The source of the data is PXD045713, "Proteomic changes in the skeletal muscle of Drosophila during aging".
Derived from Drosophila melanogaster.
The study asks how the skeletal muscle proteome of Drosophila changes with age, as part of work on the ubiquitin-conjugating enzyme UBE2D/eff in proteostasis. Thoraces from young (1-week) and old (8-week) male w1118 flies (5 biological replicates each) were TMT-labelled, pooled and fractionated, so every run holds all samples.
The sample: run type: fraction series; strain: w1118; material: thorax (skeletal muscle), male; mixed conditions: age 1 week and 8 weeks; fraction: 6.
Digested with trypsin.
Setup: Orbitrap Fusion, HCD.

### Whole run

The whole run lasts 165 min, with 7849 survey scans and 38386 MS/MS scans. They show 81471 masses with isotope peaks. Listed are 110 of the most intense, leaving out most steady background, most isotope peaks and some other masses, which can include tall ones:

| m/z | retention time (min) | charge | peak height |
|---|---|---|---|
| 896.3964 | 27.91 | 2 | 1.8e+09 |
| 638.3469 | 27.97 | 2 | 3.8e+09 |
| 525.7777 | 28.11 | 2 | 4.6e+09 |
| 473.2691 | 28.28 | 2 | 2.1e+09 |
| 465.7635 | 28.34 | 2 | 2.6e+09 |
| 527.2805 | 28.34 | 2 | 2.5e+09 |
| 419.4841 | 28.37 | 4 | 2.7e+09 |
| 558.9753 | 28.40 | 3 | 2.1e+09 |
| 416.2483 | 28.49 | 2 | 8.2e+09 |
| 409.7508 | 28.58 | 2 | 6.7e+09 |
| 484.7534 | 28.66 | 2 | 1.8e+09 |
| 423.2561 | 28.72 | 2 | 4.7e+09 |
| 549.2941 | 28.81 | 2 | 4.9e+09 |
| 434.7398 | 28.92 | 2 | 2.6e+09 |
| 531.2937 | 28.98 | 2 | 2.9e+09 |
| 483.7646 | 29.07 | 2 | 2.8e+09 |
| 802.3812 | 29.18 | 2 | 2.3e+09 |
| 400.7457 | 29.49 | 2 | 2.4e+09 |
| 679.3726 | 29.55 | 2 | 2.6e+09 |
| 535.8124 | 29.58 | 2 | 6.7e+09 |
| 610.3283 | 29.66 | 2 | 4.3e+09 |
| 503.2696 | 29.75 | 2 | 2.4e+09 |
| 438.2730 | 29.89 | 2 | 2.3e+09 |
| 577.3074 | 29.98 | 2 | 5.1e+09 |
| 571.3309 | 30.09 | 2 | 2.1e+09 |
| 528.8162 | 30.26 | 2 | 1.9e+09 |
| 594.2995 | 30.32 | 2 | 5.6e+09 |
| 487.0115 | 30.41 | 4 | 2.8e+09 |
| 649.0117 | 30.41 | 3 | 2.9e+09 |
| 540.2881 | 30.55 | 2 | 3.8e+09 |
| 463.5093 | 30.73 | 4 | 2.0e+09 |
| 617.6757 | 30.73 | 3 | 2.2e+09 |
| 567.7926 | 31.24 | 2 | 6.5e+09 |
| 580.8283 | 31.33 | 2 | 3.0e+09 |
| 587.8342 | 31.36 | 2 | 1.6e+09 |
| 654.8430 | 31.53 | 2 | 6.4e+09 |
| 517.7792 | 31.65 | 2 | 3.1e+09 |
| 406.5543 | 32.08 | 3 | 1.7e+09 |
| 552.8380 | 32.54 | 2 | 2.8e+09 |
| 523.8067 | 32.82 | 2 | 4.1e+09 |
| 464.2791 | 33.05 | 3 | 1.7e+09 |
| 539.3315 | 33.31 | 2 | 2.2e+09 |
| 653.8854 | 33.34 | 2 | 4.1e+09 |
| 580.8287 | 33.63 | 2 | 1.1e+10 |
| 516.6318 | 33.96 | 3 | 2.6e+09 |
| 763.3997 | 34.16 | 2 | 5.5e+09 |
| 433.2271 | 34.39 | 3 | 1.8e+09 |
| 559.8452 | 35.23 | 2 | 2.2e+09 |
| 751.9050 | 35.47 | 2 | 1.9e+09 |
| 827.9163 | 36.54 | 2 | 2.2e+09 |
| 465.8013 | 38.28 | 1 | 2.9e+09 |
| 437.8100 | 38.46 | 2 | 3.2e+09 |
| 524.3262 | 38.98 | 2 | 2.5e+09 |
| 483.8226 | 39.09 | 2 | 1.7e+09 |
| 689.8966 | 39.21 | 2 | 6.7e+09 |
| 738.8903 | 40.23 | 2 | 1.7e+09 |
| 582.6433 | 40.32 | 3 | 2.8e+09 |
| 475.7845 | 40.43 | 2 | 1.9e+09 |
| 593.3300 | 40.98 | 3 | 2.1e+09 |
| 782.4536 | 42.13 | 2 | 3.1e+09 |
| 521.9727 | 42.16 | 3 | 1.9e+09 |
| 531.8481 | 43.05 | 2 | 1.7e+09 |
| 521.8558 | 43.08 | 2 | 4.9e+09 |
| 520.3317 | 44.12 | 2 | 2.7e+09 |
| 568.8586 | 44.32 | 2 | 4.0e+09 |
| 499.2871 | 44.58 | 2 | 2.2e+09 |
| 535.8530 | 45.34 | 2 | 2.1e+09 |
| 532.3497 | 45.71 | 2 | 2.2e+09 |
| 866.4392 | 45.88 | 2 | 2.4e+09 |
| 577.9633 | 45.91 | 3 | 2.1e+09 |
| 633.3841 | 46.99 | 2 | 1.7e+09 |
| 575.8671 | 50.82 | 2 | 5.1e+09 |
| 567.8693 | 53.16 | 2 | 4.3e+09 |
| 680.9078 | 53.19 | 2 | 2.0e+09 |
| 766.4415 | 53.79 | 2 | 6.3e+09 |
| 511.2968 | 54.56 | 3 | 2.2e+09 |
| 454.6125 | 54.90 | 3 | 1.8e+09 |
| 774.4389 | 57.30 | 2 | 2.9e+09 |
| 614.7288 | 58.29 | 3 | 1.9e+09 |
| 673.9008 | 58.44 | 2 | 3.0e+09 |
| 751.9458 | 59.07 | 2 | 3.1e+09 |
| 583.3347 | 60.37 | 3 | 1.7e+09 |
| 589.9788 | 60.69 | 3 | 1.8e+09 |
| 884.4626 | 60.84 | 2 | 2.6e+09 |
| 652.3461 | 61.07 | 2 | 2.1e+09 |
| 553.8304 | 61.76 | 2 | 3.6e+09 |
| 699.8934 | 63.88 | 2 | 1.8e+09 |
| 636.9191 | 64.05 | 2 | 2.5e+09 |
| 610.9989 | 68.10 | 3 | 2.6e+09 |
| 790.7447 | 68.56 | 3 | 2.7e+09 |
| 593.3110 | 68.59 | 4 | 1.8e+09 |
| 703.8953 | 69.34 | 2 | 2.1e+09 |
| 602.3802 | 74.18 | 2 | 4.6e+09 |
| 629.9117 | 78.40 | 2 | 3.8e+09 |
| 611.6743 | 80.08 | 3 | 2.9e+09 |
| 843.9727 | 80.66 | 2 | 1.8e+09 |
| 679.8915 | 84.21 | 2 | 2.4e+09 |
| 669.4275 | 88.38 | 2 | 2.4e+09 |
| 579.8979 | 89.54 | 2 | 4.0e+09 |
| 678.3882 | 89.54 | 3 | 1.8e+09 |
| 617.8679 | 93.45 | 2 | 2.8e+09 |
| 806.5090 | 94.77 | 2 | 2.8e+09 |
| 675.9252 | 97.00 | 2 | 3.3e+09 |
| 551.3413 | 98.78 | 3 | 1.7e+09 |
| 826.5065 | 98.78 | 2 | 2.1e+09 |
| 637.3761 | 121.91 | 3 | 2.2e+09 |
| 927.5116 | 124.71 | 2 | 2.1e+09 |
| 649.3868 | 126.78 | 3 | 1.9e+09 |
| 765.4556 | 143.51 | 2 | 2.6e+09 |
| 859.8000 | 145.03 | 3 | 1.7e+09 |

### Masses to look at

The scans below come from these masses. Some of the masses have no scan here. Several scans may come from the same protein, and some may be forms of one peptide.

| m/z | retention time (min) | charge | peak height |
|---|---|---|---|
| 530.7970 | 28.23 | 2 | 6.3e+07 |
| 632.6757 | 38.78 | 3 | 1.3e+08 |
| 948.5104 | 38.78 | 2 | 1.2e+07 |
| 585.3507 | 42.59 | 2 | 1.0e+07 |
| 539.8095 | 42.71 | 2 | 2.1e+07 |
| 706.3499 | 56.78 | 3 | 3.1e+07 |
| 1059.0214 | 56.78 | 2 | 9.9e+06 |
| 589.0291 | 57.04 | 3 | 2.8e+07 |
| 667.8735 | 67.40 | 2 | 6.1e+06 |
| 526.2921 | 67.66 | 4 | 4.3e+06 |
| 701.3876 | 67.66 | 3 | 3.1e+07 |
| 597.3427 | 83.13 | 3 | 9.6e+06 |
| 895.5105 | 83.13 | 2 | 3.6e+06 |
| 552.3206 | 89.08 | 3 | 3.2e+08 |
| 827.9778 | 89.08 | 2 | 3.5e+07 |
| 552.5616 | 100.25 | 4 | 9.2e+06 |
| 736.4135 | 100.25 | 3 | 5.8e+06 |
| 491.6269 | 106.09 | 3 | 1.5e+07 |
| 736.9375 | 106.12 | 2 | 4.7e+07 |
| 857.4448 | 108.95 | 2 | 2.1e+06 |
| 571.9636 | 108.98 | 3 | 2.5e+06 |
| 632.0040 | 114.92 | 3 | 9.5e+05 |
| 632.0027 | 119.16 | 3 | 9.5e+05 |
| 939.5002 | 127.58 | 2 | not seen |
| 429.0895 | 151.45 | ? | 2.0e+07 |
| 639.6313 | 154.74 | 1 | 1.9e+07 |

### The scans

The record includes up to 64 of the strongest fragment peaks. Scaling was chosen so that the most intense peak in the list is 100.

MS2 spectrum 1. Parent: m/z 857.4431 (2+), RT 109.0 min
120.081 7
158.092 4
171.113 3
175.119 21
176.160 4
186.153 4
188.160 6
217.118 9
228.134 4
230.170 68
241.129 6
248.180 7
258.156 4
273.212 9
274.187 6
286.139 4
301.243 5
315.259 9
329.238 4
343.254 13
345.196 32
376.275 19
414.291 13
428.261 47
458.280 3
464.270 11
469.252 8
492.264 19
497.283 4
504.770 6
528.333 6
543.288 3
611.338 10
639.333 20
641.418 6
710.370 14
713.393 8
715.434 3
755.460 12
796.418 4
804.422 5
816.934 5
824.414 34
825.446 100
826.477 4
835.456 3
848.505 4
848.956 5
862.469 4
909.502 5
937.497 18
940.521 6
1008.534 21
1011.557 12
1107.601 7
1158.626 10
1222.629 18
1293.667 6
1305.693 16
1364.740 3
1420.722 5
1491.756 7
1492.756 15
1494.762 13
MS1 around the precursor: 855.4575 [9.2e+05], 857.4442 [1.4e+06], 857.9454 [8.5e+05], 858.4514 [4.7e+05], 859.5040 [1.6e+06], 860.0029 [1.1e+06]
Sequence: (tmt)-DFFANLAVDAVM(ox)R (confident)
Explained peaks:
* 175.119 = y1
* 345.196 = b1
* 492.264 = b2
* 639.333 = b3
* 710.370 = b4
* 824.414 = b5
* 937.497 = b6
* 1008.534 = b7
* 1107.601 = b8
* 1222.629 = b9
* 1293.667 = b10
* 158.092 = y1-NH3
* 258.156 = y2-CH4SO
* 428.261 = y4-CH4SO
* 543.288 = y5-CH4SO
* 713.393 = y7-CH4SO
* 826.477 = y8-CH4SO
* 940.521 = y9-CH4SO
* 1011.557 = y10-CH4SO
* 1158.626 = y11-CH4SO
* 1305.693 = y12-CH4SO
* 464.270 = a2
* 611.338 = a3
* 796.418 = a5
* 909.502 = a6
* 825.446 = parent-CH4SO++
* 286.139 = int(AVD)
* 120.081 = F immonium
* 230.170 = cleaved tag

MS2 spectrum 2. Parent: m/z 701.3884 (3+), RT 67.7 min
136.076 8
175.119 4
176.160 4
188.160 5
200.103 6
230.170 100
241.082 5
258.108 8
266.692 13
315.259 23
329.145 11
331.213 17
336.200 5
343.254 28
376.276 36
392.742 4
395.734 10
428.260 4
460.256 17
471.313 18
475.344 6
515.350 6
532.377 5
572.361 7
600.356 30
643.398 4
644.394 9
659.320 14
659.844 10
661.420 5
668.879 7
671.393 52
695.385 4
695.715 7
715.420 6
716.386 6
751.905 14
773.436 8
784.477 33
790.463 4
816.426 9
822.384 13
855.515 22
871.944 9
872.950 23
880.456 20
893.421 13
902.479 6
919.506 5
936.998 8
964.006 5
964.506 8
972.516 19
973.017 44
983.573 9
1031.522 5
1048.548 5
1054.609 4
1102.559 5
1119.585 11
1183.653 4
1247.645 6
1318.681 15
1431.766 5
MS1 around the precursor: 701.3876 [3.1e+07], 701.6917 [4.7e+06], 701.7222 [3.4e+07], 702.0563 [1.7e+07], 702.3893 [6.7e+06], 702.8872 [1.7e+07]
Sequence: (tmt)-IQEAIAQAEEEERK(tmt) (confident)
Explained peaks:
* 376.276 = y1
* 532.377 = y2
* 266.692 = y2++
* 661.420 = y3
* 331.213 = y3++
* 790.463 = y4
* 395.734 = y4++
* 919.506 = y5
* 460.256 = y5++
* 1048.548 = y6
* 1119.585 = y7
* 1247.645 = y8
* 1318.681 = y9
* 659.844 = y9++
* 1431.766 = y10
* 716.386 = y10++
* 751.905 = y11++
* 816.426 = y12++
* 880.456 = y13++
* 343.254 = b1
* 471.313 = b2
* 600.356 = b3
* 671.393 = b4
* 784.477 = b5
* 855.515 = b6
* 983.573 = b7
* 1054.609 = b8
* 1183.653 = b9
* 515.350 = y2-NH3
* 644.394 = y3-NH3
* 773.436 = y4-NH3
* 902.479 = y5-NH3
* 1031.522 = y6-NH3
* 1102.559 = y7-NH3
* 871.944 = y13-NH3++
* 315.259 = a1
* 572.361 = a3
* 643.398 = a4
* 695.385 = parent-H2O+++
* 695.715 = parent-NH3+++
* 200.103 = int(AQ)
* 258.108 = int(QE)
* 329.145 = int(QEA)
* 230.170 = cleaved tag

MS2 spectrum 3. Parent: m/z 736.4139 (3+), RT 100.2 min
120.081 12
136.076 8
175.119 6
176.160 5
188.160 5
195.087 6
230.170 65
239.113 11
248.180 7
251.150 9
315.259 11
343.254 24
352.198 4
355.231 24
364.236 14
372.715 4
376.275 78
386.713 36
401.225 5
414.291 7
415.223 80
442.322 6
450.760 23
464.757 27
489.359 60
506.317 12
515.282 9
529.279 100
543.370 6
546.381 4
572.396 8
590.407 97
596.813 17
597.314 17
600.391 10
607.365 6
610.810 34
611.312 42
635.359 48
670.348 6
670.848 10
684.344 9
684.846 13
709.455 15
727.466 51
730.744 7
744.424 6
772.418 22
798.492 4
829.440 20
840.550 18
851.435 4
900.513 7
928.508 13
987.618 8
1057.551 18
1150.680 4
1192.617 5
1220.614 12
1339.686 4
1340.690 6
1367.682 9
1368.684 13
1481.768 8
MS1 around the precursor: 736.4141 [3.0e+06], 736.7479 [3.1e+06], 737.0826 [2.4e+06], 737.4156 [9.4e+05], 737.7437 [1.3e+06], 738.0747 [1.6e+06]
Sequence: (tmt)-LYEHGVEYFLHTIK(tmt) (confident)
Explained peaks:
* 376.275 = y1
* 489.359 = y2
* 590.407 = y3
* 727.466 = y4
* 364.236 = y4++
* 840.550 = y5
* 987.618 = y6
* 1150.680 = y7
* 343.254 = b1
* 506.317 = b2
* 635.359 = b3
* 772.418 = b4
* 386.713 = b4++
* 829.440 = b5
* 415.223 = b5++
* 928.508 = b6
* 464.757 = b6++
* 1057.551 = b7
* 529.279 = b7++
* 1220.614 = b8
* 610.810 = b8++
* 1367.682 = b9
* 684.344 = b9++
* 572.396 = y3-H2O
* 709.455 = y4-H2O
* 355.231 = y4-H2O++
* 315.259 = a1
* 607.365 = a3
* 744.424 = a4
* 900.513 = a6
* 1192.617 = a8
* 1339.686 = a9
* 730.744 = parent-NH3+++
* 195.087 = int(HG)
* 239.113 = int(HT)
* 251.150 = int(LH)
* 352.198 = int(LHT)
* 120.081 = F immonium
* 136.076 = Y immonium
* 230.170 = cleaved tag
* 611.312 = b8++ isotope
* 684.846 = b9++ isotope
* 1340.690 = a9 isotope
* 1368.684 = b9 isotope

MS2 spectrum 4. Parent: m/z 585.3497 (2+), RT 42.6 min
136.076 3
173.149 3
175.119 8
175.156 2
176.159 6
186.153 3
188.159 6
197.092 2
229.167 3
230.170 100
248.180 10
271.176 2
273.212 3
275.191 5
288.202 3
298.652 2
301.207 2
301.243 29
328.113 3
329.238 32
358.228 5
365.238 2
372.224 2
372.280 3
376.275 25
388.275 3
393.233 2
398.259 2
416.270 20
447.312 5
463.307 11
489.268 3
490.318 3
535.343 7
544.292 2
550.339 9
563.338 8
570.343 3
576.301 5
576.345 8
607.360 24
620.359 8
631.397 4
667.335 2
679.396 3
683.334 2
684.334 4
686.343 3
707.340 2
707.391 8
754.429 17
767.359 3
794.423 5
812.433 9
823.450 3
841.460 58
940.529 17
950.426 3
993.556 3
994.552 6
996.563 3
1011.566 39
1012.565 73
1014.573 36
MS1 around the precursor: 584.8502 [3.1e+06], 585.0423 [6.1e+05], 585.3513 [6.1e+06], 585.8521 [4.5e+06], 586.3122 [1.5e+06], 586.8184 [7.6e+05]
Sequence: (tmt)-VSFGSSK(tmt) (confident)
Explained peaks:
* 376.275 = y1
* 463.307 = y2
* 550.339 = y3
* 607.360 = y4
* 754.429 = y5
* 841.460 = y6
* 329.238 = b1
* 416.270 = b2
* 563.338 = b3
* 620.359 = b4
* 707.391 = b5
* 794.423 = b6
* 823.450 = y6-H2O
* 398.259 = b2-H2O
* 301.243 = a1
* 388.275 = a2
* 535.343 = a3
* 679.396 = a5
* 576.345 = parent-H2O++
* 230.170 = cleaved tag

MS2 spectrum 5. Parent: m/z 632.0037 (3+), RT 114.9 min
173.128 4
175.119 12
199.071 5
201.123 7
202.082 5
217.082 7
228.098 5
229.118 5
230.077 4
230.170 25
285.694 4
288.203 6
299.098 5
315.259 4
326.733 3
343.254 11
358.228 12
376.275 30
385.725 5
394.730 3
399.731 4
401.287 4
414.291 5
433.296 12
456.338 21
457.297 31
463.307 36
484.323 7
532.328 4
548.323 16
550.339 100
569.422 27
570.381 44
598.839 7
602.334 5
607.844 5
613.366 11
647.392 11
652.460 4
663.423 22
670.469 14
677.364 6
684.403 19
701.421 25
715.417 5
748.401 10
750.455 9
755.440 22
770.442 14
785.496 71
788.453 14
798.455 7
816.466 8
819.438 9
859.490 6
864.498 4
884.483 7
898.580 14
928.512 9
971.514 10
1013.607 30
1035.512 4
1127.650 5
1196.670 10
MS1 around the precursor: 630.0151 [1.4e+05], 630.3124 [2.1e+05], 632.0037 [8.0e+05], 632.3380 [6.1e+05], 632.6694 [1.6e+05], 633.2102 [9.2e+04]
Sequence: (tmt)-QVLMSASEAAEM(ox)ILR (confident)
Explained peaks:
* 175.119 = y1
* 288.203 = y2
* 401.287 = y3
* 548.323 = y4
* 677.364 = y5
* 748.401 = y6
* 819.438 = y7
* 1035.512 = y9
* 358.228 = b1
* 457.297 = b2
* 570.381 = b3
* 701.421 = b4
* 788.453 = b5
* 859.490 = b6
* 484.323 = y4-CH4SO
* 613.366 = y5-CH4SO
* 684.403 = y6-CH4SO
* 755.440 = y7-CH4SO
* 884.483 = y8-CH4SO
* 971.514 = y9-CH4SO
* 770.442 = b5-H2O
* 928.512 = b7-H2O
* 230.170 = cleaved tag

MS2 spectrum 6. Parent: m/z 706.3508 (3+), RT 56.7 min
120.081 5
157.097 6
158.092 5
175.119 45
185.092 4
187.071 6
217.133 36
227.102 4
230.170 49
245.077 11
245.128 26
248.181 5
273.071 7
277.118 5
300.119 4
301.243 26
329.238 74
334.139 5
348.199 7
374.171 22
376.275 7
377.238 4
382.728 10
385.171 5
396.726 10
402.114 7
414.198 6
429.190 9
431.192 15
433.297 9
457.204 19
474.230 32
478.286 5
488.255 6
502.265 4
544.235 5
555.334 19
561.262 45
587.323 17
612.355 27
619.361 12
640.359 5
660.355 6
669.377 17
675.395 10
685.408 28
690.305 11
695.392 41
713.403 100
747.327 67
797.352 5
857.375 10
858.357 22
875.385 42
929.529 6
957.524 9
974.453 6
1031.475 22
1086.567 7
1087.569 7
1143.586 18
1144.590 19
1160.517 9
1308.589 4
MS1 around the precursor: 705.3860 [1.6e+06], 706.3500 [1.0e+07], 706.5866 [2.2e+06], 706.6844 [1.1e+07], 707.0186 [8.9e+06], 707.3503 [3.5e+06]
Sequence: (tmt)-VPEGTPFEGVQGESPSDR (confident)
Explained peaks:
* 175.119 = y1
* 474.230 = y4
* 561.262 = y5
* 690.305 = y6
* 747.327 = y7
* 374.171 = y7++
* 875.385 = y8
* 974.453 = y9
* 1031.475 = y10
* 1160.517 = y11
* 329.238 = b1
* 555.334 = b3
* 612.355 = b4
* 713.403 = b5
* 957.524 = b7
* 1086.567 = b8
* 1143.586 = b9
* 158.092 = y1-NH3
* 457.204 = y4-NH3
* 544.235 = y5-NH3
* 857.375 = y8-H2O
* 858.357 = y8-NH3
* 429.190 = y8-H2O++
* 695.392 = b5-H2O
* 301.243 = a1
* 685.408 = a5
* 929.529 = a7
* 157.097 = int(GV)
* 185.092 = int(SP)
* 187.071 = int(EG)
* 217.133 = int(PF-CO)
* 227.102 = int(PE)
* 245.128 = int(PF)
* 277.118 = int(FE)
* 300.119 = int(PSD)
* 334.139 = int(FEG)
* 385.171 = int(PEGT)
* 414.198 = int(EGVQ)
* 431.192 = int(PFEG)
* 120.081 = F immonium
* 230.170 = cleaved tag
* 1087.569 = b8 isotope
* 1144.590 = b9 isotope

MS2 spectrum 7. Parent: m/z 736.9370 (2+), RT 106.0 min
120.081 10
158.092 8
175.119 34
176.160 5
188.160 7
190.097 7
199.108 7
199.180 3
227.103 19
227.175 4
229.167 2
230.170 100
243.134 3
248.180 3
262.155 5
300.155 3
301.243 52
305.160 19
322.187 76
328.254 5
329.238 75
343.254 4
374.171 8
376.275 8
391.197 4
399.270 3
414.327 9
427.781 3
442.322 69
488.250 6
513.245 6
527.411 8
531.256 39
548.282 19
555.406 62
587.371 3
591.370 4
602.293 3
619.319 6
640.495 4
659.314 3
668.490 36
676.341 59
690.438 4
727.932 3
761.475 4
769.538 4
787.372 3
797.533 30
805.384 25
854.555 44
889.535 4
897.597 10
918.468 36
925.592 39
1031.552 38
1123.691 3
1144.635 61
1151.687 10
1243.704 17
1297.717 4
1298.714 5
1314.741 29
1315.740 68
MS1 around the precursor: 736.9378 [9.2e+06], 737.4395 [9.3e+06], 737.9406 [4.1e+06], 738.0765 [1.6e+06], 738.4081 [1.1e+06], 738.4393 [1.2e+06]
Sequence: (tmt)-VLLLEGAPEFR (confident)
Explained peaks:
* 175.119 = y1
* 322.187 = y2
* 548.282 = y4
* 619.319 = y5
* 676.341 = y6
* 805.384 = y7
* 918.468 = y8
* 1031.552 = y9
* 1144.635 = y10
* 329.238 = b1
* 442.322 = b2
* 555.406 = b3
* 668.490 = b4
* 797.533 = b5
* 854.555 = b6
* 925.592 = b7
* 1151.687 = b9
* 158.092 = y1-NH3
* 305.160 = y2-NH3
* 531.256 = y4-NH3
* 602.293 = y5-NH3
* 659.314 = y6-NH3
* 787.372 = y7-H2O
* 301.243 = a1
* 414.327 = a2
* 527.411 = a3
* 640.495 = a4
* 769.538 = a5
* 897.597 = a7
* 1123.691 = a9
* 727.932 = parent-H2O++
* 199.108 = int(PE-CO)
* 199.180 = int(LL-CO)
* 227.103 = int(PE)
* 227.175 = int(LL)
* 243.134 = int(LE)
* 300.155 = int(LEG)
* 374.171 = int(PEF)
* 120.081 = F immonium
* 230.170 = cleaved tag
Probable second peptide in the scan: (tmt)-IFTVAQIEDNSIQM(ox)K(tmt) [z=3] - y1 376.275, b3 591.370, b4 690.438, b5 761.475, b6 889.535

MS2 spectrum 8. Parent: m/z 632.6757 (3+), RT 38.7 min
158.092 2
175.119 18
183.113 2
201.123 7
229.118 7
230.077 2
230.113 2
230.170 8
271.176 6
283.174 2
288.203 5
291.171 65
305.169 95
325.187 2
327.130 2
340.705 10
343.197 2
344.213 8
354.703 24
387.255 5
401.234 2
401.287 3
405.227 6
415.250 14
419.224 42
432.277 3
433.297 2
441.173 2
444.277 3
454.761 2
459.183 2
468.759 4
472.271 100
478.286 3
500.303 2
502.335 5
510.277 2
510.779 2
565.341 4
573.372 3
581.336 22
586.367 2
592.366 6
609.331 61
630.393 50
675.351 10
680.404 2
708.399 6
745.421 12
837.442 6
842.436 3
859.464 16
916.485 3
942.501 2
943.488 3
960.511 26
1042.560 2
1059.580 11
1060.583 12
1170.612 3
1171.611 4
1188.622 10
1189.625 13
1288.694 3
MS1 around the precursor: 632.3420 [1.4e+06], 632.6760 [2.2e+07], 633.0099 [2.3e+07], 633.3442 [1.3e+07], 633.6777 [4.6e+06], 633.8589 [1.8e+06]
Sequence: (tmt)-NAGHVEVTNDGATILR (confident)
Explained peaks:
* 175.119 = y1
* 288.203 = y2
* 401.287 = y3
* 502.335 = y4
* 573.372 = y5
* 630.393 = y6
* 745.421 = y7
* 859.464 = y8
* 960.511 = y9
* 1059.580 = y10
* 1188.622 = y11
* 344.213 = b1
* 415.250 = b2
* 472.271 = b3
* 609.331 = b4
* 305.169 = b4++
* 708.399 = b5
* 354.703 = b5++
* 837.442 = b6
* 419.224 = b6++
* 468.759 = b7++
* 158.092 = y1-NH3
* 271.176 = y2-NH3
* 842.436 = y8-NH3
* 942.501 = y9-H2O
* 943.488 = y9-NH3
* 1042.560 = y10-NH3
* 1170.612 = y11-H2O
* 510.277 = b8-H2O++
* 387.255 = a2
* 444.277 = a3
* 581.336 = a4
* 680.404 = a5
* 183.113 = int(VT-H2O)
* 201.123 = int(VT)
* 229.118 = int(VE)
* 230.077 = int(ND)
* 230.113 = int(GAT)
* 343.197 = int(GATI)
* 230.170 = cleaved tag
* 510.779 = b8-H2O++ isotope
* 1060.583 = y10 isotope
* 1171.611 = y11-H2O isotope
* 1189.625 = y11 isotope

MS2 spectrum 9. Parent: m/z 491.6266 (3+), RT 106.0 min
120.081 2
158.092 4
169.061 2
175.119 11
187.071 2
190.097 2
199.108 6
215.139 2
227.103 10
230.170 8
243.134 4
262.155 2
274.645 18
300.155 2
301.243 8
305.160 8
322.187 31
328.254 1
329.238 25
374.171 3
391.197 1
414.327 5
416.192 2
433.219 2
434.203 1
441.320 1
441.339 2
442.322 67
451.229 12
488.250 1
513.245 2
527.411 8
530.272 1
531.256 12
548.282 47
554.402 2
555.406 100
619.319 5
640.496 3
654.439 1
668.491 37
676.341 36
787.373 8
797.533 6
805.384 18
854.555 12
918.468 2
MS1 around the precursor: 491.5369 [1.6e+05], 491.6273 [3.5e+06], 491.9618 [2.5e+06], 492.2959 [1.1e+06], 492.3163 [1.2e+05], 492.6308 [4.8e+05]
Same neutral mass as scan 7, at another charge and at about the same time. Shared peaks include that scan's b6, y1, y2, y4, y5, y6, y7 and y8.
Sequence: (tmt)-VLLLEGAPEFR (confident)
Explained peaks:
* 175.119 = y1
* 322.187 = y2
* 451.229 = y3
* 548.282 = y4
* 274.645 = y4++
* 619.319 = y5
* 676.341 = y6
* 805.384 = y7
* 918.468 = y8
* 329.238 = b1
* 442.322 = b2
* 555.406 = b3
* 668.491 = b4
* 797.533 = b5
* 854.555 = b6
* 158.092 = y1-NH3
* 305.160 = y2-NH3
* 433.219 = y3-H2O
* 434.203 = y3-NH3
* 530.272 = y4-H2O
* 531.256 = y4-NH3
* 787.373 = y7-H2O
* 301.243 = a1
* 414.327 = a2
* 527.411 = a3
* 640.496 = a4
* 169.061 = int(EG-H2O)
* 187.071 = int(EG)
* 199.108 = int(PE-CO)
* 215.139 = int(LE-CO)
* 227.103 = int(PE)
* 243.134 = int(LE)
* 300.155 = int(LEG)
* 374.171 = int(PEF)
* 120.081 = F immonium
* 230.170 = cleaved tag

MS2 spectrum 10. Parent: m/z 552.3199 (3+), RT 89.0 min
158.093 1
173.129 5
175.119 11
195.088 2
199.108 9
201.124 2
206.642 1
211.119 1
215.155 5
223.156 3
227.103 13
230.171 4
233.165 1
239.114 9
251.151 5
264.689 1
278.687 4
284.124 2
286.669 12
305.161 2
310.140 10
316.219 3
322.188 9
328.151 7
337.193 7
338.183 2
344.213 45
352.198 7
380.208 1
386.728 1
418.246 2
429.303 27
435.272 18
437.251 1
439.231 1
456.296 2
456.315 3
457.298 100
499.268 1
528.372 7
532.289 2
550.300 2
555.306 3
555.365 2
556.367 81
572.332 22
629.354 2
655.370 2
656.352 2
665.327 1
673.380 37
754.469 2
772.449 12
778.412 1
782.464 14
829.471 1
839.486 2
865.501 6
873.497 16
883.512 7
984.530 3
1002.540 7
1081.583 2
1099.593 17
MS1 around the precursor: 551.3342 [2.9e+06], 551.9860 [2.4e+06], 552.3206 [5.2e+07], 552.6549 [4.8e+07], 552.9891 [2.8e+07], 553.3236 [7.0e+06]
Sequence: (tmt)-NIVPETVTHLFR (confident)
Explained peaks:
* 175.119 = y1
* 322.188 = y2
* 435.272 = y3
* 572.332 = y4
* 286.669 = y4++
* 673.380 = y5
* 337.193 = y5++
* 772.449 = y6
* 386.728 = y6++
* 873.497 = y7
* 437.251 = y7++
* 1002.540 = y8
* 1099.593 = y9
* 550.300 = y9++
* 344.213 = b1
* 457.298 = b2
* 556.367 = b3
* 782.464 = b5
* 883.512 = b6
* 158.093 = y1-NH3
* 305.161 = y2-NH3
* 418.246 = y3-NH3
* 555.306 = y4-NH3
* 655.370 = y5-H2O
* 656.352 = y5-NH3
* 984.530 = y8-H2O
* 1081.583 = y9-H2O
* 865.501 = b6-H2O
* 316.219 = a1
* 429.303 = a2
* 528.372 = a3
* 754.469 = a5
* 173.129 = int(TV-CO)
* 199.108 = int(PE-CO)
* 201.124 = int(TV)
* 211.119 = int(TH-CO)
* 223.156 = int(HL-CO)
* 227.103 = int(PE)
* 239.114 = int(TH)
* 251.151 = int(HL)
* 310.140 = int(PET-H2O)
* 328.151 = int(PET)
* 338.183 = int(VTH)
* 352.198 = int(THL)
* 439.231 = int(TVTH)
* 499.268 = int(THLF)
* 665.327 = int(PETVTH)
* 230.171 = cleaved tag

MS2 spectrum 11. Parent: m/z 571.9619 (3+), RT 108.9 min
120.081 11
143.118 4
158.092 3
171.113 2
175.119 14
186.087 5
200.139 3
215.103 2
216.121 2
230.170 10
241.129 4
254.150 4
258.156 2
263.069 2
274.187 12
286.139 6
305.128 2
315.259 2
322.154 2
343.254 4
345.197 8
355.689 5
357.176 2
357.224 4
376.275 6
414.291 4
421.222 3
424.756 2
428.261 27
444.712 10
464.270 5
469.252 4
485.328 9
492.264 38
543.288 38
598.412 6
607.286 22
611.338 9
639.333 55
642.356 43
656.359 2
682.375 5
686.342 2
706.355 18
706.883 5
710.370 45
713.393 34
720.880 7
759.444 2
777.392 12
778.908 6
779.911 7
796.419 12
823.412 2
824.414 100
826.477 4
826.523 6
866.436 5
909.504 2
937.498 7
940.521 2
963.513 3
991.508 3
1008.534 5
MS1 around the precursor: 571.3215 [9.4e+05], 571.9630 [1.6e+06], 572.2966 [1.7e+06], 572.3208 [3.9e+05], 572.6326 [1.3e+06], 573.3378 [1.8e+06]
The same neutral mass as scan 1, at another charge and at about the same time. Recurring here: scan 1's b1, b2, b3, b4, b5, b6, b7 and y1.
Sequence: (tmt)-DFFANLAVDAVM(ox)R (fairly confident)
Explained peaks:
* 175.119 = y1
* 322.154 = y2
* 421.222 = y3
* 607.286 = y5
* 706.355 = y6
* 777.392 = y7
* 345.197 = b1
* 492.264 = b2
* 639.333 = b3
* 710.370 = b4
* 824.414 = b5
* 937.498 = b6
* 1008.534 = b7
* 158.092 = y1-NH3
* 258.156 = y2-CH4SO
* 305.128 = y2-NH3
* 357.224 = y3-CH4SO
* 428.261 = y4-CH4SO
* 543.288 = y5-CH4SO
* 642.356 = y6-CH4SO
* 713.393 = y7-CH4SO
* 826.477 = y8-CH4SO
* 940.521 = y9-CH4SO
* 991.508 = b7-NH3
* 464.270 = a2
* 611.338 = a3
* 682.375 = a4
* 796.419 = a5
* 909.504 = a6
* 143.118 = int(AV-CO)
* 171.113 = int(AV)
* 186.087 = int(AN)
* 215.103 = int(VD)
* 286.139 = int(AVD)
* 357.176 = int(AVDA)
* 120.081 = F immonium
* 230.170 = cleaved tag

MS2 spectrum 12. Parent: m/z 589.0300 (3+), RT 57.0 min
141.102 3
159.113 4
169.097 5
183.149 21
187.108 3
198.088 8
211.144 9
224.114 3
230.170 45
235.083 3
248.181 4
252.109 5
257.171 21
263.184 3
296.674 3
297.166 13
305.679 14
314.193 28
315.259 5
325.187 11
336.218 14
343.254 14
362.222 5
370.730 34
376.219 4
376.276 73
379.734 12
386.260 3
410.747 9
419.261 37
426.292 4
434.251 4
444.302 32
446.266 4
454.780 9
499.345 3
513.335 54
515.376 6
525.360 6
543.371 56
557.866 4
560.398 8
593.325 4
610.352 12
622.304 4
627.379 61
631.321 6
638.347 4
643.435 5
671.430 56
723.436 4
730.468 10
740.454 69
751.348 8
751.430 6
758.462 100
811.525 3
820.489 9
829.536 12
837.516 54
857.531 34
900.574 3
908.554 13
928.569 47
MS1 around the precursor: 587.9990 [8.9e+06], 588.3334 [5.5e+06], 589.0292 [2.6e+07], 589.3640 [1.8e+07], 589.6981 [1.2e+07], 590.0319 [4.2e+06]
Sequence: (tmt)-LTVQSVAPINHK(tmt) (confident)
Explained peaks:
* 376.276 = y1
* 513.335 = y2
* 257.171 = y2++
* 627.379 = y3
* 314.193 = y3++
* 837.516 = y5
* 419.261 = y5++
* 908.554 = y6
* 454.780 = y6++
* 343.254 = b1
* 444.302 = b2
* 543.371 = b3
* 671.430 = b4
* 758.462 = b5
* 857.531 = b6
* 928.569 = b7
* 610.352 = y3-NH3
* 305.679 = y3-NH3++
* 723.436 = y4-NH3
* 362.222 = y4-NH3++
* 820.489 = y5-NH3
* 410.747 = y5-NH3++
* 446.266 = y6-NH3++
* 426.292 = b2-H2O
* 525.360 = b3-H2O
* 315.259 = a1
* 515.376 = a3
* 643.435 = a4
* 730.468 = a5
* 829.536 = a6
* 900.574 = a7
* 141.102 = int(AP-CO)
* 159.113 = int(SV-CO)
* 169.097 = int(AP)
* 183.149 = int(PI-CO)
* 187.108 = int(SV)
* 211.144 = int(PI)
* 224.114 = int(NH-CO)
* 252.109 = int(NH)
* 325.187 = int(PIN)
* 230.170 = cleaved tag

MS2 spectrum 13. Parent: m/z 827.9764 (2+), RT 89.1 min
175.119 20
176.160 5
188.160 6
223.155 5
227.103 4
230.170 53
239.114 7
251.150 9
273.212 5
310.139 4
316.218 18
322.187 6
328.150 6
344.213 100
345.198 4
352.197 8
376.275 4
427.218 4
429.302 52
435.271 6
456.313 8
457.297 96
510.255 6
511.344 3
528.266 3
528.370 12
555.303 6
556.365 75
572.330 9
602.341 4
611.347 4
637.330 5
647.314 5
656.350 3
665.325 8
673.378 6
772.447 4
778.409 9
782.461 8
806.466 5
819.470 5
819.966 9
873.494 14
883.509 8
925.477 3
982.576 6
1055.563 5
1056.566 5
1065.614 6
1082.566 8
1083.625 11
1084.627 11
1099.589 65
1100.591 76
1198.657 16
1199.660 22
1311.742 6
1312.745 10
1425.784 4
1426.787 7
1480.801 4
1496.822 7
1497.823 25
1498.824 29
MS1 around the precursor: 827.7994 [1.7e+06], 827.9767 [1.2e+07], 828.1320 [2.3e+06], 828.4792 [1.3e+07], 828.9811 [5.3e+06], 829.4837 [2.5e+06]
Same neutral mass as scan 10, in a different charge state and at about the same time. The peaks in common include that scan's y1, y2, y3, y4, y5, y6, y7 and y9.
Sequence: (tmt)-NIVPETVTHLFR (confident)
Explained peaks:
* 175.119 = y1
* 322.187 = y2
* 435.271 = y3
* 572.330 = y4
* 673.378 = y5
* 772.447 = y6
* 873.494 = y7
* 1099.589 = y9
* 1198.657 = y10
* 1311.742 = y11
* 344.213 = b1
* 457.297 = b2
* 556.365 = b3
* 782.461 = b5
* 883.509 = b6
* 982.576 = b7
* 1083.625 = b8
* 555.303 = y4-NH3
* 656.350 = y5-NH3
* 1082.566 = y9-NH3
* 1065.614 = b8-H2O
* 316.218 = a1
* 429.302 = a2
* 528.370 = a3
* 819.470 = parent-NH3++
* 223.155 = int(HL-CO)
* 227.103 = int(PE)
* 239.114 = int(TH)
* 251.150 = int(HL)
* 310.139 = int(PET-H2O)
* 328.150 = int(PET)
* 352.197 = int(THL)
* 427.218 = int(VPET)
* 528.266 = int(PETVT)
* 665.325 = int(PETVTH)
* 230.170 = cleaved tag
* 819.966 = parent-NH3++ isotope
* 1084.627 = b8 isotope
* 1100.591 = y9 isotope
* 1199.660 = y10 isotope
* 1312.745 = y11 isotope

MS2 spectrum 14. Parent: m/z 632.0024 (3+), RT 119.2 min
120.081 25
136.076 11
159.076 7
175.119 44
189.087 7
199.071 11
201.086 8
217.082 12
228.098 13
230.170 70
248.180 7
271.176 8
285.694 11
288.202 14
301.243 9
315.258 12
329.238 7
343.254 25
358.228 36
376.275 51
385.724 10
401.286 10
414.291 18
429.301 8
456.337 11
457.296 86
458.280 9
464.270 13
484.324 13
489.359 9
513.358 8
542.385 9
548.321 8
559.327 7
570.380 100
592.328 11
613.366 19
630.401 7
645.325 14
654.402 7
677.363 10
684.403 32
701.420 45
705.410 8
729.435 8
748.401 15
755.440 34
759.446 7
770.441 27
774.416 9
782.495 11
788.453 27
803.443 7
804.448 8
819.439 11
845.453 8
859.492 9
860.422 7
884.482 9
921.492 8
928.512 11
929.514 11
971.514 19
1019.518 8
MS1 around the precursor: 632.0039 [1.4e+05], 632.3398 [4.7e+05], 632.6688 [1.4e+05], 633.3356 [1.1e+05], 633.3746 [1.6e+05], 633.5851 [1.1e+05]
Same precursor as scan 5, but 4 min later. The peaks in common include scan 5's b6, y1, y2, y3, y4, y5, y6 and y7.
Sequence: (tmt)-QVLMSASEAAEM(ox)ILR (confident)
Explained peaks:
* 175.119 = y1
* 288.202 = y2
* 401.286 = y3
* 548.321 = y4
* 677.363 = y5
* 748.401 = y6
* 819.439 = y7
* 358.228 = b1
* 457.296 = b2
* 570.380 = b3
* 701.420 = b4
* 788.453 = b5
* 859.492 = b6
* 271.176 = y2-NH3
* 484.324 = y4-CH4SO
* 613.366 = y5-CH4SO
* 684.403 = y6-CH4SO
* 755.440 = y7-CH4SO
* 884.482 = y8-CH4SO
* 971.514 = y9-CH4SO
* 770.441 = b5-H2O
* 928.512 = b7-H2O
* 429.301 = a2
* 542.385 = a3
* 159.076 = int(SA)
* 189.087 = int(SE-CO)
* 199.071 = int(SE-H2O)
* 201.086 = int(EA)
* 217.082 = int(SE)
* 230.170 = cleaved tag
* 929.514 = b7-H2O isotope

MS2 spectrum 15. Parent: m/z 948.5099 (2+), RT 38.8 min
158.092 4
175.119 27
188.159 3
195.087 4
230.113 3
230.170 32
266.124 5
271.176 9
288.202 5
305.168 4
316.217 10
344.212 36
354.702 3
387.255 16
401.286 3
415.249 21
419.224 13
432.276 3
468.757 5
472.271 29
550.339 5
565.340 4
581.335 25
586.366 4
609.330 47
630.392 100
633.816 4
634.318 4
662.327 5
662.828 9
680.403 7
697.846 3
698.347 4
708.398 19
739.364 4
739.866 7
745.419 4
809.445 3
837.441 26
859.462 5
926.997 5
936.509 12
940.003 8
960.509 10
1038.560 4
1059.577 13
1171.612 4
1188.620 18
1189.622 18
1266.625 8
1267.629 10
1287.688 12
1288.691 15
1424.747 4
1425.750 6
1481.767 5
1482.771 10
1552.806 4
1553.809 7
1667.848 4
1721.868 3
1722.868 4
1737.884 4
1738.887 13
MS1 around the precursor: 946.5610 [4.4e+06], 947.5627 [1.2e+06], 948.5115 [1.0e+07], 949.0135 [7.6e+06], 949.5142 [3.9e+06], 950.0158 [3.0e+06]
The same neutral mass as scan 8, in a different charge state and at about the same time. The peaks in common include scan 8's y2, y3, y6, y7, y8, y9, y10 and y11.
Sequence: (tmt)-NAGHVEVTNDGATILR (confident)
Explained peaks:
* 175.119 = y1
* 288.202 = y2
* 401.286 = y3
* 630.392 = y6
* 745.419 = y7
* 859.462 = y8
* 960.509 = y9
* 1059.577 = y10
* 1188.620 = y11
* 1287.688 = y12
* 1424.747 = y13
* 1481.767 = y14
* 1552.806 = y15
* 344.212 = b1
* 415.249 = b2
* 472.271 = b3
* 609.330 = b4
* 708.398 = b5
* 837.441 = b6
* 936.509 = b7
* 1266.625 = b10
* 633.816 = b10++
* 662.327 = b11++
* 697.846 = b12++
* 158.092 = y1-NH3
* 271.176 = y2-NH3
* 739.364 = b13-H2O++
* 316.217 = a1
* 387.255 = a2
* 581.335 = a4
* 680.403 = a5
* 809.445 = a6
* 940.003 = parent-NH3++
* 195.087 = int(GH)
* 230.113 = int(GAT)
* 266.124 = int(AGH)
* 230.170 = cleaved tag
* 634.318 = b10++ isotope
* 698.347 = b12++ isotope
* 1189.622 = y11 isotope
* 1267.629 = b10 isotope
* 1288.691 = y12 isotope
* 1425.750 = y13 isotope
* 1553.809 = y15 isotope

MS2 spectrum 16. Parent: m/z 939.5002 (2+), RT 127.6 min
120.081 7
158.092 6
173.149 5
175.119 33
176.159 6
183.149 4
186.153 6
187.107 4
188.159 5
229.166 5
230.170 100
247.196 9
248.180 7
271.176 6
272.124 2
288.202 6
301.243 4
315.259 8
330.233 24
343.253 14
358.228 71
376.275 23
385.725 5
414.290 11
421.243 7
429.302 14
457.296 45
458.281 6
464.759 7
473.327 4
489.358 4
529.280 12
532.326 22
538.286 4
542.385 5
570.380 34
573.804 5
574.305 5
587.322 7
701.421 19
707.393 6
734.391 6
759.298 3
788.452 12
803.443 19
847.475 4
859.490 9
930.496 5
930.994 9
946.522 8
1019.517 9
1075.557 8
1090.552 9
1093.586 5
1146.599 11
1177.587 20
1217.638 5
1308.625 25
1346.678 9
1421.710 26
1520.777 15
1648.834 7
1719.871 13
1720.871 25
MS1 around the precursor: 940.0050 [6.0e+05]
Relative to scan 14, the neutral mass is about 16.00 Da lighter. Recurring here: scan 14's b1, b2, b3, b4, b5, b6, y1 and y2. Shifted by that mass: that scan's y4 to 532.326, y7 to 803.443.
Sequence: (tmt)-QVLMSASEAAEMILR (confident)
Explained peaks:
* 175.119 = y1
* 288.202 = y2
* 532.326 = y4
* 803.443 = y7
* 1019.517 = y9
* 1090.552 = y10
* 1177.587 = y11
* 1308.625 = y12
* 1421.710 = y13
* 1520.777 = y14
* 358.228 = b1
* 457.296 = b2
* 570.380 = b3
* 701.421 = b4
* 788.452 = b5
* 859.490 = b6
* 946.522 = b7
* 1075.557 = b8
* 1146.599 = b9
* 1217.638 = b10
* 1346.678 = b11
* 158.092 = y1-NH3
* 271.176 = y2-NH3
* 330.233 = a1
* 429.302 = a2
* 542.385 = a3
* 930.496 = parent-H2O++
* 930.994 = parent-NH3++
* 272.124 = int(EAA)
* 230.170 = cleaved tag

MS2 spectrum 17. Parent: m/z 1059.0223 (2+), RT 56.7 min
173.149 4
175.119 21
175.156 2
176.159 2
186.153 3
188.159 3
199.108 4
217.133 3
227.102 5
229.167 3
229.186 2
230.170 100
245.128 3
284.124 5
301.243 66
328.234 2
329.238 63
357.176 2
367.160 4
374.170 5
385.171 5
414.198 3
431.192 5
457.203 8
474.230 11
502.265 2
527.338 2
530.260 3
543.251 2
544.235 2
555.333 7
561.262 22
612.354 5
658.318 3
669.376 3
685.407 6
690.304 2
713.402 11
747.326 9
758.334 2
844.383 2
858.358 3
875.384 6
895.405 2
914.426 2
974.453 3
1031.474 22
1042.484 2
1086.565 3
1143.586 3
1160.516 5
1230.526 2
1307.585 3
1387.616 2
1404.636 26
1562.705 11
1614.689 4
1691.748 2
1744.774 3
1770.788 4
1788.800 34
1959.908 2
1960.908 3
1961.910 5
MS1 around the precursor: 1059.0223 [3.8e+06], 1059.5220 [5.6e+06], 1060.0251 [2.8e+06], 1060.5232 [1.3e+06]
The same neutral mass as scan 6, at another charge and at about the same time. Recurring here: that scan's y4, y5, y6, y7, y8, y9, y10 and y11.
Sequence: (tmt)-VPEGTPFEGVQGESPSDR (confident)
Explained peaks:
* 175.119 = y1
* 474.230 = y4
* 561.262 = y5
* 690.304 = y6
* 747.326 = y7
* 875.384 = y8
* 974.453 = y9
* 1031.474 = y10
* 1160.516 = y11
* 1307.585 = y12
* 1404.636 = y13
* 1562.705 = y15
* 1691.748 = y16
* 1788.800 = y17
* 329.238 = b1
* 555.333 = b3
* 612.354 = b4
* 713.402 = b5
* 1086.565 = b8
* 1143.586 = b9
* 457.203 = y4-NH3
* 543.251 = y5-H2O
* 544.235 = y5-NH3
* 858.358 = y8-NH3
* 1387.616 = y13-NH3
* 1770.788 = y17-H2O
* 301.243 = a1
* 527.338 = a3
* 685.407 = a5
* 199.108 = int(TP)
* 217.133 = int(PF-CO)
* 227.102 = int(PE)
* 245.128 = int(PF)
* 284.124 = int(PEG)
* 374.170 = int(PFE)
* 385.171 = int(PEGT)
* 414.198 = int(EGVQ)
* 431.192 = int(PFEG)
* 530.260 = int(PFEGV)
* 658.318 = int(PFEGVQ)
* 230.170 = cleaved tag

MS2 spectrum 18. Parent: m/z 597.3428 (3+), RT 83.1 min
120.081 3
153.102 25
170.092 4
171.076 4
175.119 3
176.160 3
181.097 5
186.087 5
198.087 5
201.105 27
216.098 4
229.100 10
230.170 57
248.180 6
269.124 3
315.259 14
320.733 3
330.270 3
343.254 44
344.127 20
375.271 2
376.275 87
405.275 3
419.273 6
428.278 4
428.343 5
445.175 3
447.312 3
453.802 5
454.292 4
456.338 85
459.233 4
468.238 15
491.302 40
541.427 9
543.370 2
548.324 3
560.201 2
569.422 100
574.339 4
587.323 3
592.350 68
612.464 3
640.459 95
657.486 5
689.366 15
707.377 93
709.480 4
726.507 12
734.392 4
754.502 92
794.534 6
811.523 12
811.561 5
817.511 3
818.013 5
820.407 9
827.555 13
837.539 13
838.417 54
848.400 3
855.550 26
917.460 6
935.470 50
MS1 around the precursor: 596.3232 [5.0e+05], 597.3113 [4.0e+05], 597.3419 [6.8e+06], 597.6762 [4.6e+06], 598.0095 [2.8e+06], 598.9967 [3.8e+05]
Sequence: (tmt)-ILIANTPMDTDK(tmt) (confident)
Explained peaks:
* 376.275 = y1
* 491.302 = y2
* 592.350 = y3
* 707.377 = y4
* 838.417 = y5
* 935.470 = y6
* 468.238 = y6++
* 343.254 = b1
* 456.338 = b2
* 569.422 = b3
* 640.459 = b4
* 754.502 = b5
* 855.550 = b6
* 574.339 = y3-H2O
* 689.366 = y4-H2O
* 820.407 = y5-H2O
* 917.460 = y6-H2O
* 459.233 = y6-H2O++
* 837.539 = b6-H2O
* 315.259 = a1
* 428.343 = a2
* 541.427 = a3
* 612.464 = a4
* 726.507 = a5
* 827.555 = a6
* 186.087 = int(AN)
* 198.087 = int(NT-H2O)
* 201.105 = int(PM-CO)
* 216.098 = int(NT)
* 229.100 = int(PM)
* 344.127 = int(PMD)
* 445.175 = int(TPMD)
* 560.201 = int(PMDTD)
* 230.170 = cleaved tag

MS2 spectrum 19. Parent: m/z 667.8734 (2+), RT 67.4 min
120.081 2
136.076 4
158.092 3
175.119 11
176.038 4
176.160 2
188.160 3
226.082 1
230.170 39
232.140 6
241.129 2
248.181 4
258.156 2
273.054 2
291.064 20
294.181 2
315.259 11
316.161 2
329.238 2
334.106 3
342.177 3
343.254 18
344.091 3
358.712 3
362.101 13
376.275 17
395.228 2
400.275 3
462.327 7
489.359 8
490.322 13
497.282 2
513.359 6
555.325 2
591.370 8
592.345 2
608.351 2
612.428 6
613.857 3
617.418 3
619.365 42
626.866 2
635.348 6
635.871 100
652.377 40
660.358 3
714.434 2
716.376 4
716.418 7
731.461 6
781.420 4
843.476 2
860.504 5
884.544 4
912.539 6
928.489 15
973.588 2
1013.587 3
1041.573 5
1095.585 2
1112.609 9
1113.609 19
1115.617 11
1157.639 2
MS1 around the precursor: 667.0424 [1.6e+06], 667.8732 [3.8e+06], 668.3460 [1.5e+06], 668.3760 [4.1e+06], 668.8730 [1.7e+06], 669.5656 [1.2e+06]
Sequence: (tmt)-LFEPPVTM(ox)R (leaning)
Explained peaks:
* 175.119 = y1
* 716.376 = y6
* 343.254 = b1
* 490.322 = b2
* 619.365 = b3
* 716.418 = b4
* 912.539 = b6
* 1013.587 = b7
* 158.092 = y1-NH3
* 258.156 = y2-CH4SO
* 555.325 = y5-CH4SO
* 652.377 = y6-CH4SO
* 781.420 = y7-CH4SO
* 928.489 = y8-CH4SO
* 315.259 = a1
* 462.327 = a2
* 591.370 = a3
* 884.544 = a6
* 635.871 = parent-CH4SO++
* 294.181 = int(PPV)
* 395.228 = int(PPVT)
* 120.081 = F immonium
* 230.170 = cleaved tag

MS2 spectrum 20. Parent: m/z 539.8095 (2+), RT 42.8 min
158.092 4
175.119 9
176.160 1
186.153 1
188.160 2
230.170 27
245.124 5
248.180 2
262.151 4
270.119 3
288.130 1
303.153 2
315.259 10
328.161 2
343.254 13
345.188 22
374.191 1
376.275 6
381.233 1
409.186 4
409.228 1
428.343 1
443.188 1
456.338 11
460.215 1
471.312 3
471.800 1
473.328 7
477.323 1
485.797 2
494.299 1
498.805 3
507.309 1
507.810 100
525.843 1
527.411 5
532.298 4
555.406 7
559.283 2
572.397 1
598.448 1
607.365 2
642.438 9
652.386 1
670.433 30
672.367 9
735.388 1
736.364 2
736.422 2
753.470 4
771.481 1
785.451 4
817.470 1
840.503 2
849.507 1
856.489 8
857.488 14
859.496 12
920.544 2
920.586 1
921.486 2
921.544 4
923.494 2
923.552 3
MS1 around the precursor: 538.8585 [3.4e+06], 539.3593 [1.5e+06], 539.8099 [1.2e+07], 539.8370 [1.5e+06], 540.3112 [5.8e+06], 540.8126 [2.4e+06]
Sequence: (tmt)-ILVDM(ox)SR (confident)
Explained peaks:
* 175.119 = y1
* 262.151 = y2
* 409.186 = y3
* 736.364 = y6
* 343.254 = b1
* 456.338 = b2
* 555.406 = b3
* 670.433 = b4
* 817.470 = b5
* 158.092 = y1-NH3
* 245.124 = y2-NH3
* 345.188 = y3-CH4SO
* 460.215 = y4-CH4SO
* 559.283 = y5-CH4SO
* 672.367 = y6-CH4SO
* 753.470 = b5-CH4SO
* 840.503 = b6-CH4SO
* 315.259 = a1
* 428.343 = a2
* 527.411 = a3
* 642.438 = a4
* 507.810 = parent-CH4SO++
* 230.170 = cleaved tag

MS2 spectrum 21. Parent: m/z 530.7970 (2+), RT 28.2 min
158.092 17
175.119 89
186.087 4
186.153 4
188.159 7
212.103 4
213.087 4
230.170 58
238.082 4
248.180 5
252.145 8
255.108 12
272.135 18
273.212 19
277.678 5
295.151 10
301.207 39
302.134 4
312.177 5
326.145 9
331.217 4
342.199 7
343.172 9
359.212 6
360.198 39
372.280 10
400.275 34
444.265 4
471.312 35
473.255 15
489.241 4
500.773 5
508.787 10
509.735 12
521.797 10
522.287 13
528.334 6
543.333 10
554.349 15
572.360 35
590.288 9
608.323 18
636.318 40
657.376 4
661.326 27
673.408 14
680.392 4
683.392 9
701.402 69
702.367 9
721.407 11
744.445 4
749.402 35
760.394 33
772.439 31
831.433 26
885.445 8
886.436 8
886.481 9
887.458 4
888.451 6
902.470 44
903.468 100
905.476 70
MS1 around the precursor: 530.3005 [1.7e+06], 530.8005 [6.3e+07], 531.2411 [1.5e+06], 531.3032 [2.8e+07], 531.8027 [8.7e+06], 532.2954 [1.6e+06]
Sequence: (tmt)-AVATEANR (fairly confident)
Explained peaks:
* 175.119 = y1
* 360.198 = y3
* 489.241 = y4
* 590.288 = y5
* 661.326 = y6
* 760.394 = y7
* 301.207 = b1
* 400.275 = b2
* 471.312 = b3
* 572.360 = b4
* 701.402 = b5
* 772.439 = b6
* 886.481 = b7
* 158.092 = y1-NH3
* 272.135 = y2-NH3
* 343.172 = y3-NH3
* 554.349 = b4-H2O
* 683.392 = b5-H2O
* 273.212 = a1
* 372.280 = a2
* 673.408 = a5
* 744.445 = a6
* 521.797 = parent-H2O++
* 522.287 = parent-NH3++
* 186.087 = int(AN)
* 302.134 = int(ATE)
* 230.170 = cleaved tag

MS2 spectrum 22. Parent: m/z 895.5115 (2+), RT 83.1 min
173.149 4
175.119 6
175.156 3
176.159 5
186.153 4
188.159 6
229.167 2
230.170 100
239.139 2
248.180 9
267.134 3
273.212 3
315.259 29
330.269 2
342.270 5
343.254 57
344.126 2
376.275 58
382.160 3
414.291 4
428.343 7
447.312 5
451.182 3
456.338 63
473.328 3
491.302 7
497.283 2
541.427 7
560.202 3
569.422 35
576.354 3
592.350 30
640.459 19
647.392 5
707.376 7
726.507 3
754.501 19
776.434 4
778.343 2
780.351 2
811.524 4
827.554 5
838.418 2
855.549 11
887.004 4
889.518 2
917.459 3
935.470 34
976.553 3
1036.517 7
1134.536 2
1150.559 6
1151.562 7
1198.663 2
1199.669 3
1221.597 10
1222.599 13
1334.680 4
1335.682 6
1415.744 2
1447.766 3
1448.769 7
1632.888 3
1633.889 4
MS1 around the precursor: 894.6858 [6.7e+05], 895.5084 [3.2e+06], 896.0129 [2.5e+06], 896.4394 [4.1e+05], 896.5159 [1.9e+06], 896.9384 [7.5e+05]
The same neutral mass as scan 18, in a different charge state and at about the same time. Recurring here: that scan's b5, b6, y1, y2, y3, y4, y5 and y6.
Sequence: (tmt)-ILIANTPMDTDK(tmt) (confident)
Explained peaks:
* 376.275 = y1
* 491.302 = y2
* 592.350 = y3
* 707.376 = y4
* 838.418 = y5
* 935.470 = y6
* 1036.517 = y7
* 1150.559 = y8
* 1221.597 = y9
* 1334.680 = y10
* 1447.766 = y11
* 343.254 = b1
* 456.338 = b2
* 569.422 = b3
* 640.459 = b4
* 754.501 = b5
* 855.549 = b6
* 1198.663 = b9
* 917.459 = y6-H2O
* 315.259 = a1
* 428.343 = a2
* 541.427 = a3
* 726.507 = a5
* 827.554 = a6
* 887.004 = parent-NH3++
* 344.126 = int(PMD)
* 560.202 = int(PMDTD)
* 230.170 = cleaved tag
* 1151.562 = y8 isotope
* 1199.669 = b9 isotope
* 1222.599 = y9 isotope
* 1335.682 = y10 isotope

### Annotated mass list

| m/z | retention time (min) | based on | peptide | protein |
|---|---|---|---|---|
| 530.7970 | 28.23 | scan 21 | (tmt)-AVATEANR | Vps4 |
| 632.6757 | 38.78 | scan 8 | (tmt)-NAGHVEVTNDGATILR | CCT2 |
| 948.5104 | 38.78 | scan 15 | (tmt)-NAGHVEVTNDGATILR | CCT2 |
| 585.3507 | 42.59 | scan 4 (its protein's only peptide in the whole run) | (tmt)-VSFGSSK(tmt) | Pripl4 (rests on one peptide) |
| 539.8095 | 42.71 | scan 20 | (tmt)-ILVDM(ox)SR | CCT2 |
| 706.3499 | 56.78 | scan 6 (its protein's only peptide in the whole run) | (tmt)-VPEGTPFEGVQGESPSDR | Gbs-76A (rests on one peptide) |
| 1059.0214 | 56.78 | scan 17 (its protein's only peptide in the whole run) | (tmt)-VPEGTPFEGVQGESPSDR | Gbs-76A (rests on one peptide) |
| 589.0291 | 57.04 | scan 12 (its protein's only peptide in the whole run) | (tmt)-LTVQSVAPINHK(tmt) | RPA1 (rests on one peptide) |
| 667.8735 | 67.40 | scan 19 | (tmt)-LFEPPVTM(ox)R (uncertain) | Vps4, if the peptide is right |
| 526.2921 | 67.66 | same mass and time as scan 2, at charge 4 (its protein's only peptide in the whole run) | (tmt)-IQEAIAQAEEEERK(tmt) | Cdc37 (rests on one peptide) |
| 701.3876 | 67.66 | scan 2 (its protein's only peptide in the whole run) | (tmt)-IQEAIAQAEEEERK(tmt) | Cdc37 (rests on one peptide) |
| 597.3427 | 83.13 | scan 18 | (tmt)-ILIANTPMDTDK(tmt) | CCT2 |
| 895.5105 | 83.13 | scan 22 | (tmt)-ILIANTPMDTDK(tmt) | CCT2 |
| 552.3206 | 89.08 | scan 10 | (tmt)-NIVPETVTHLFR | Prosalpha1 |
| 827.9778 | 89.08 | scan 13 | (tmt)-NIVPETVTHLFR | Prosalpha1 |
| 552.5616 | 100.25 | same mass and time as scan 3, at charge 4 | (tmt)-LYEHGVEYFLHTIK(tmt) | Vps4 |
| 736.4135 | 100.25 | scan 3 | (tmt)-LYEHGVEYFLHTIK(tmt) | Vps4 |
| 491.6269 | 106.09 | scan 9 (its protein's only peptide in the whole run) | (tmt)-VLLLEGAPEFR | Coq6 (rests on one peptide) |
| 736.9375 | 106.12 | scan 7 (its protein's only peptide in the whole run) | (tmt)-VLLLEGAPEFR | Coq6 (rests on one peptide) |
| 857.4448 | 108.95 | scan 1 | (tmt)-DFFANLAVDAVM(ox)R | CCT2 |
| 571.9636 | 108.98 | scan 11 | (tmt)-DFFANLAVDAVM(ox)R | CCT2 |
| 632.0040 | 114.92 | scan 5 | (tmt)-QVLMSASEAAEM(ox)ILR | CCT2 |
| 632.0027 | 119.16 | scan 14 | (tmt)-QVLMSASEAAEM(ox)ILR | CCT2 |
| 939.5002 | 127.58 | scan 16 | (tmt)-QVLMSASEAAEMILR | CCT2 |
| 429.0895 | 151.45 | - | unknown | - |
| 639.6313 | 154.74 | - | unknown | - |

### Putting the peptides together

- Scans 1, 5, 8, 11, 14, 15, 16, 18, 20 and 22: 5 peptides of T-complex protein 1 subunit beta (CCT2, Q9W392). These scans cover residues 57-72, 83-89, 177-189, 237-248 and 502-516 of its 535 residues.
- Scans 3 and 21: 2 peptides of vesicle-fusing ATPase (Vps4, Q9Y162). These scans cover residues 32-45 and 184-191 of its 442 residues. Scan 19 may belong here too.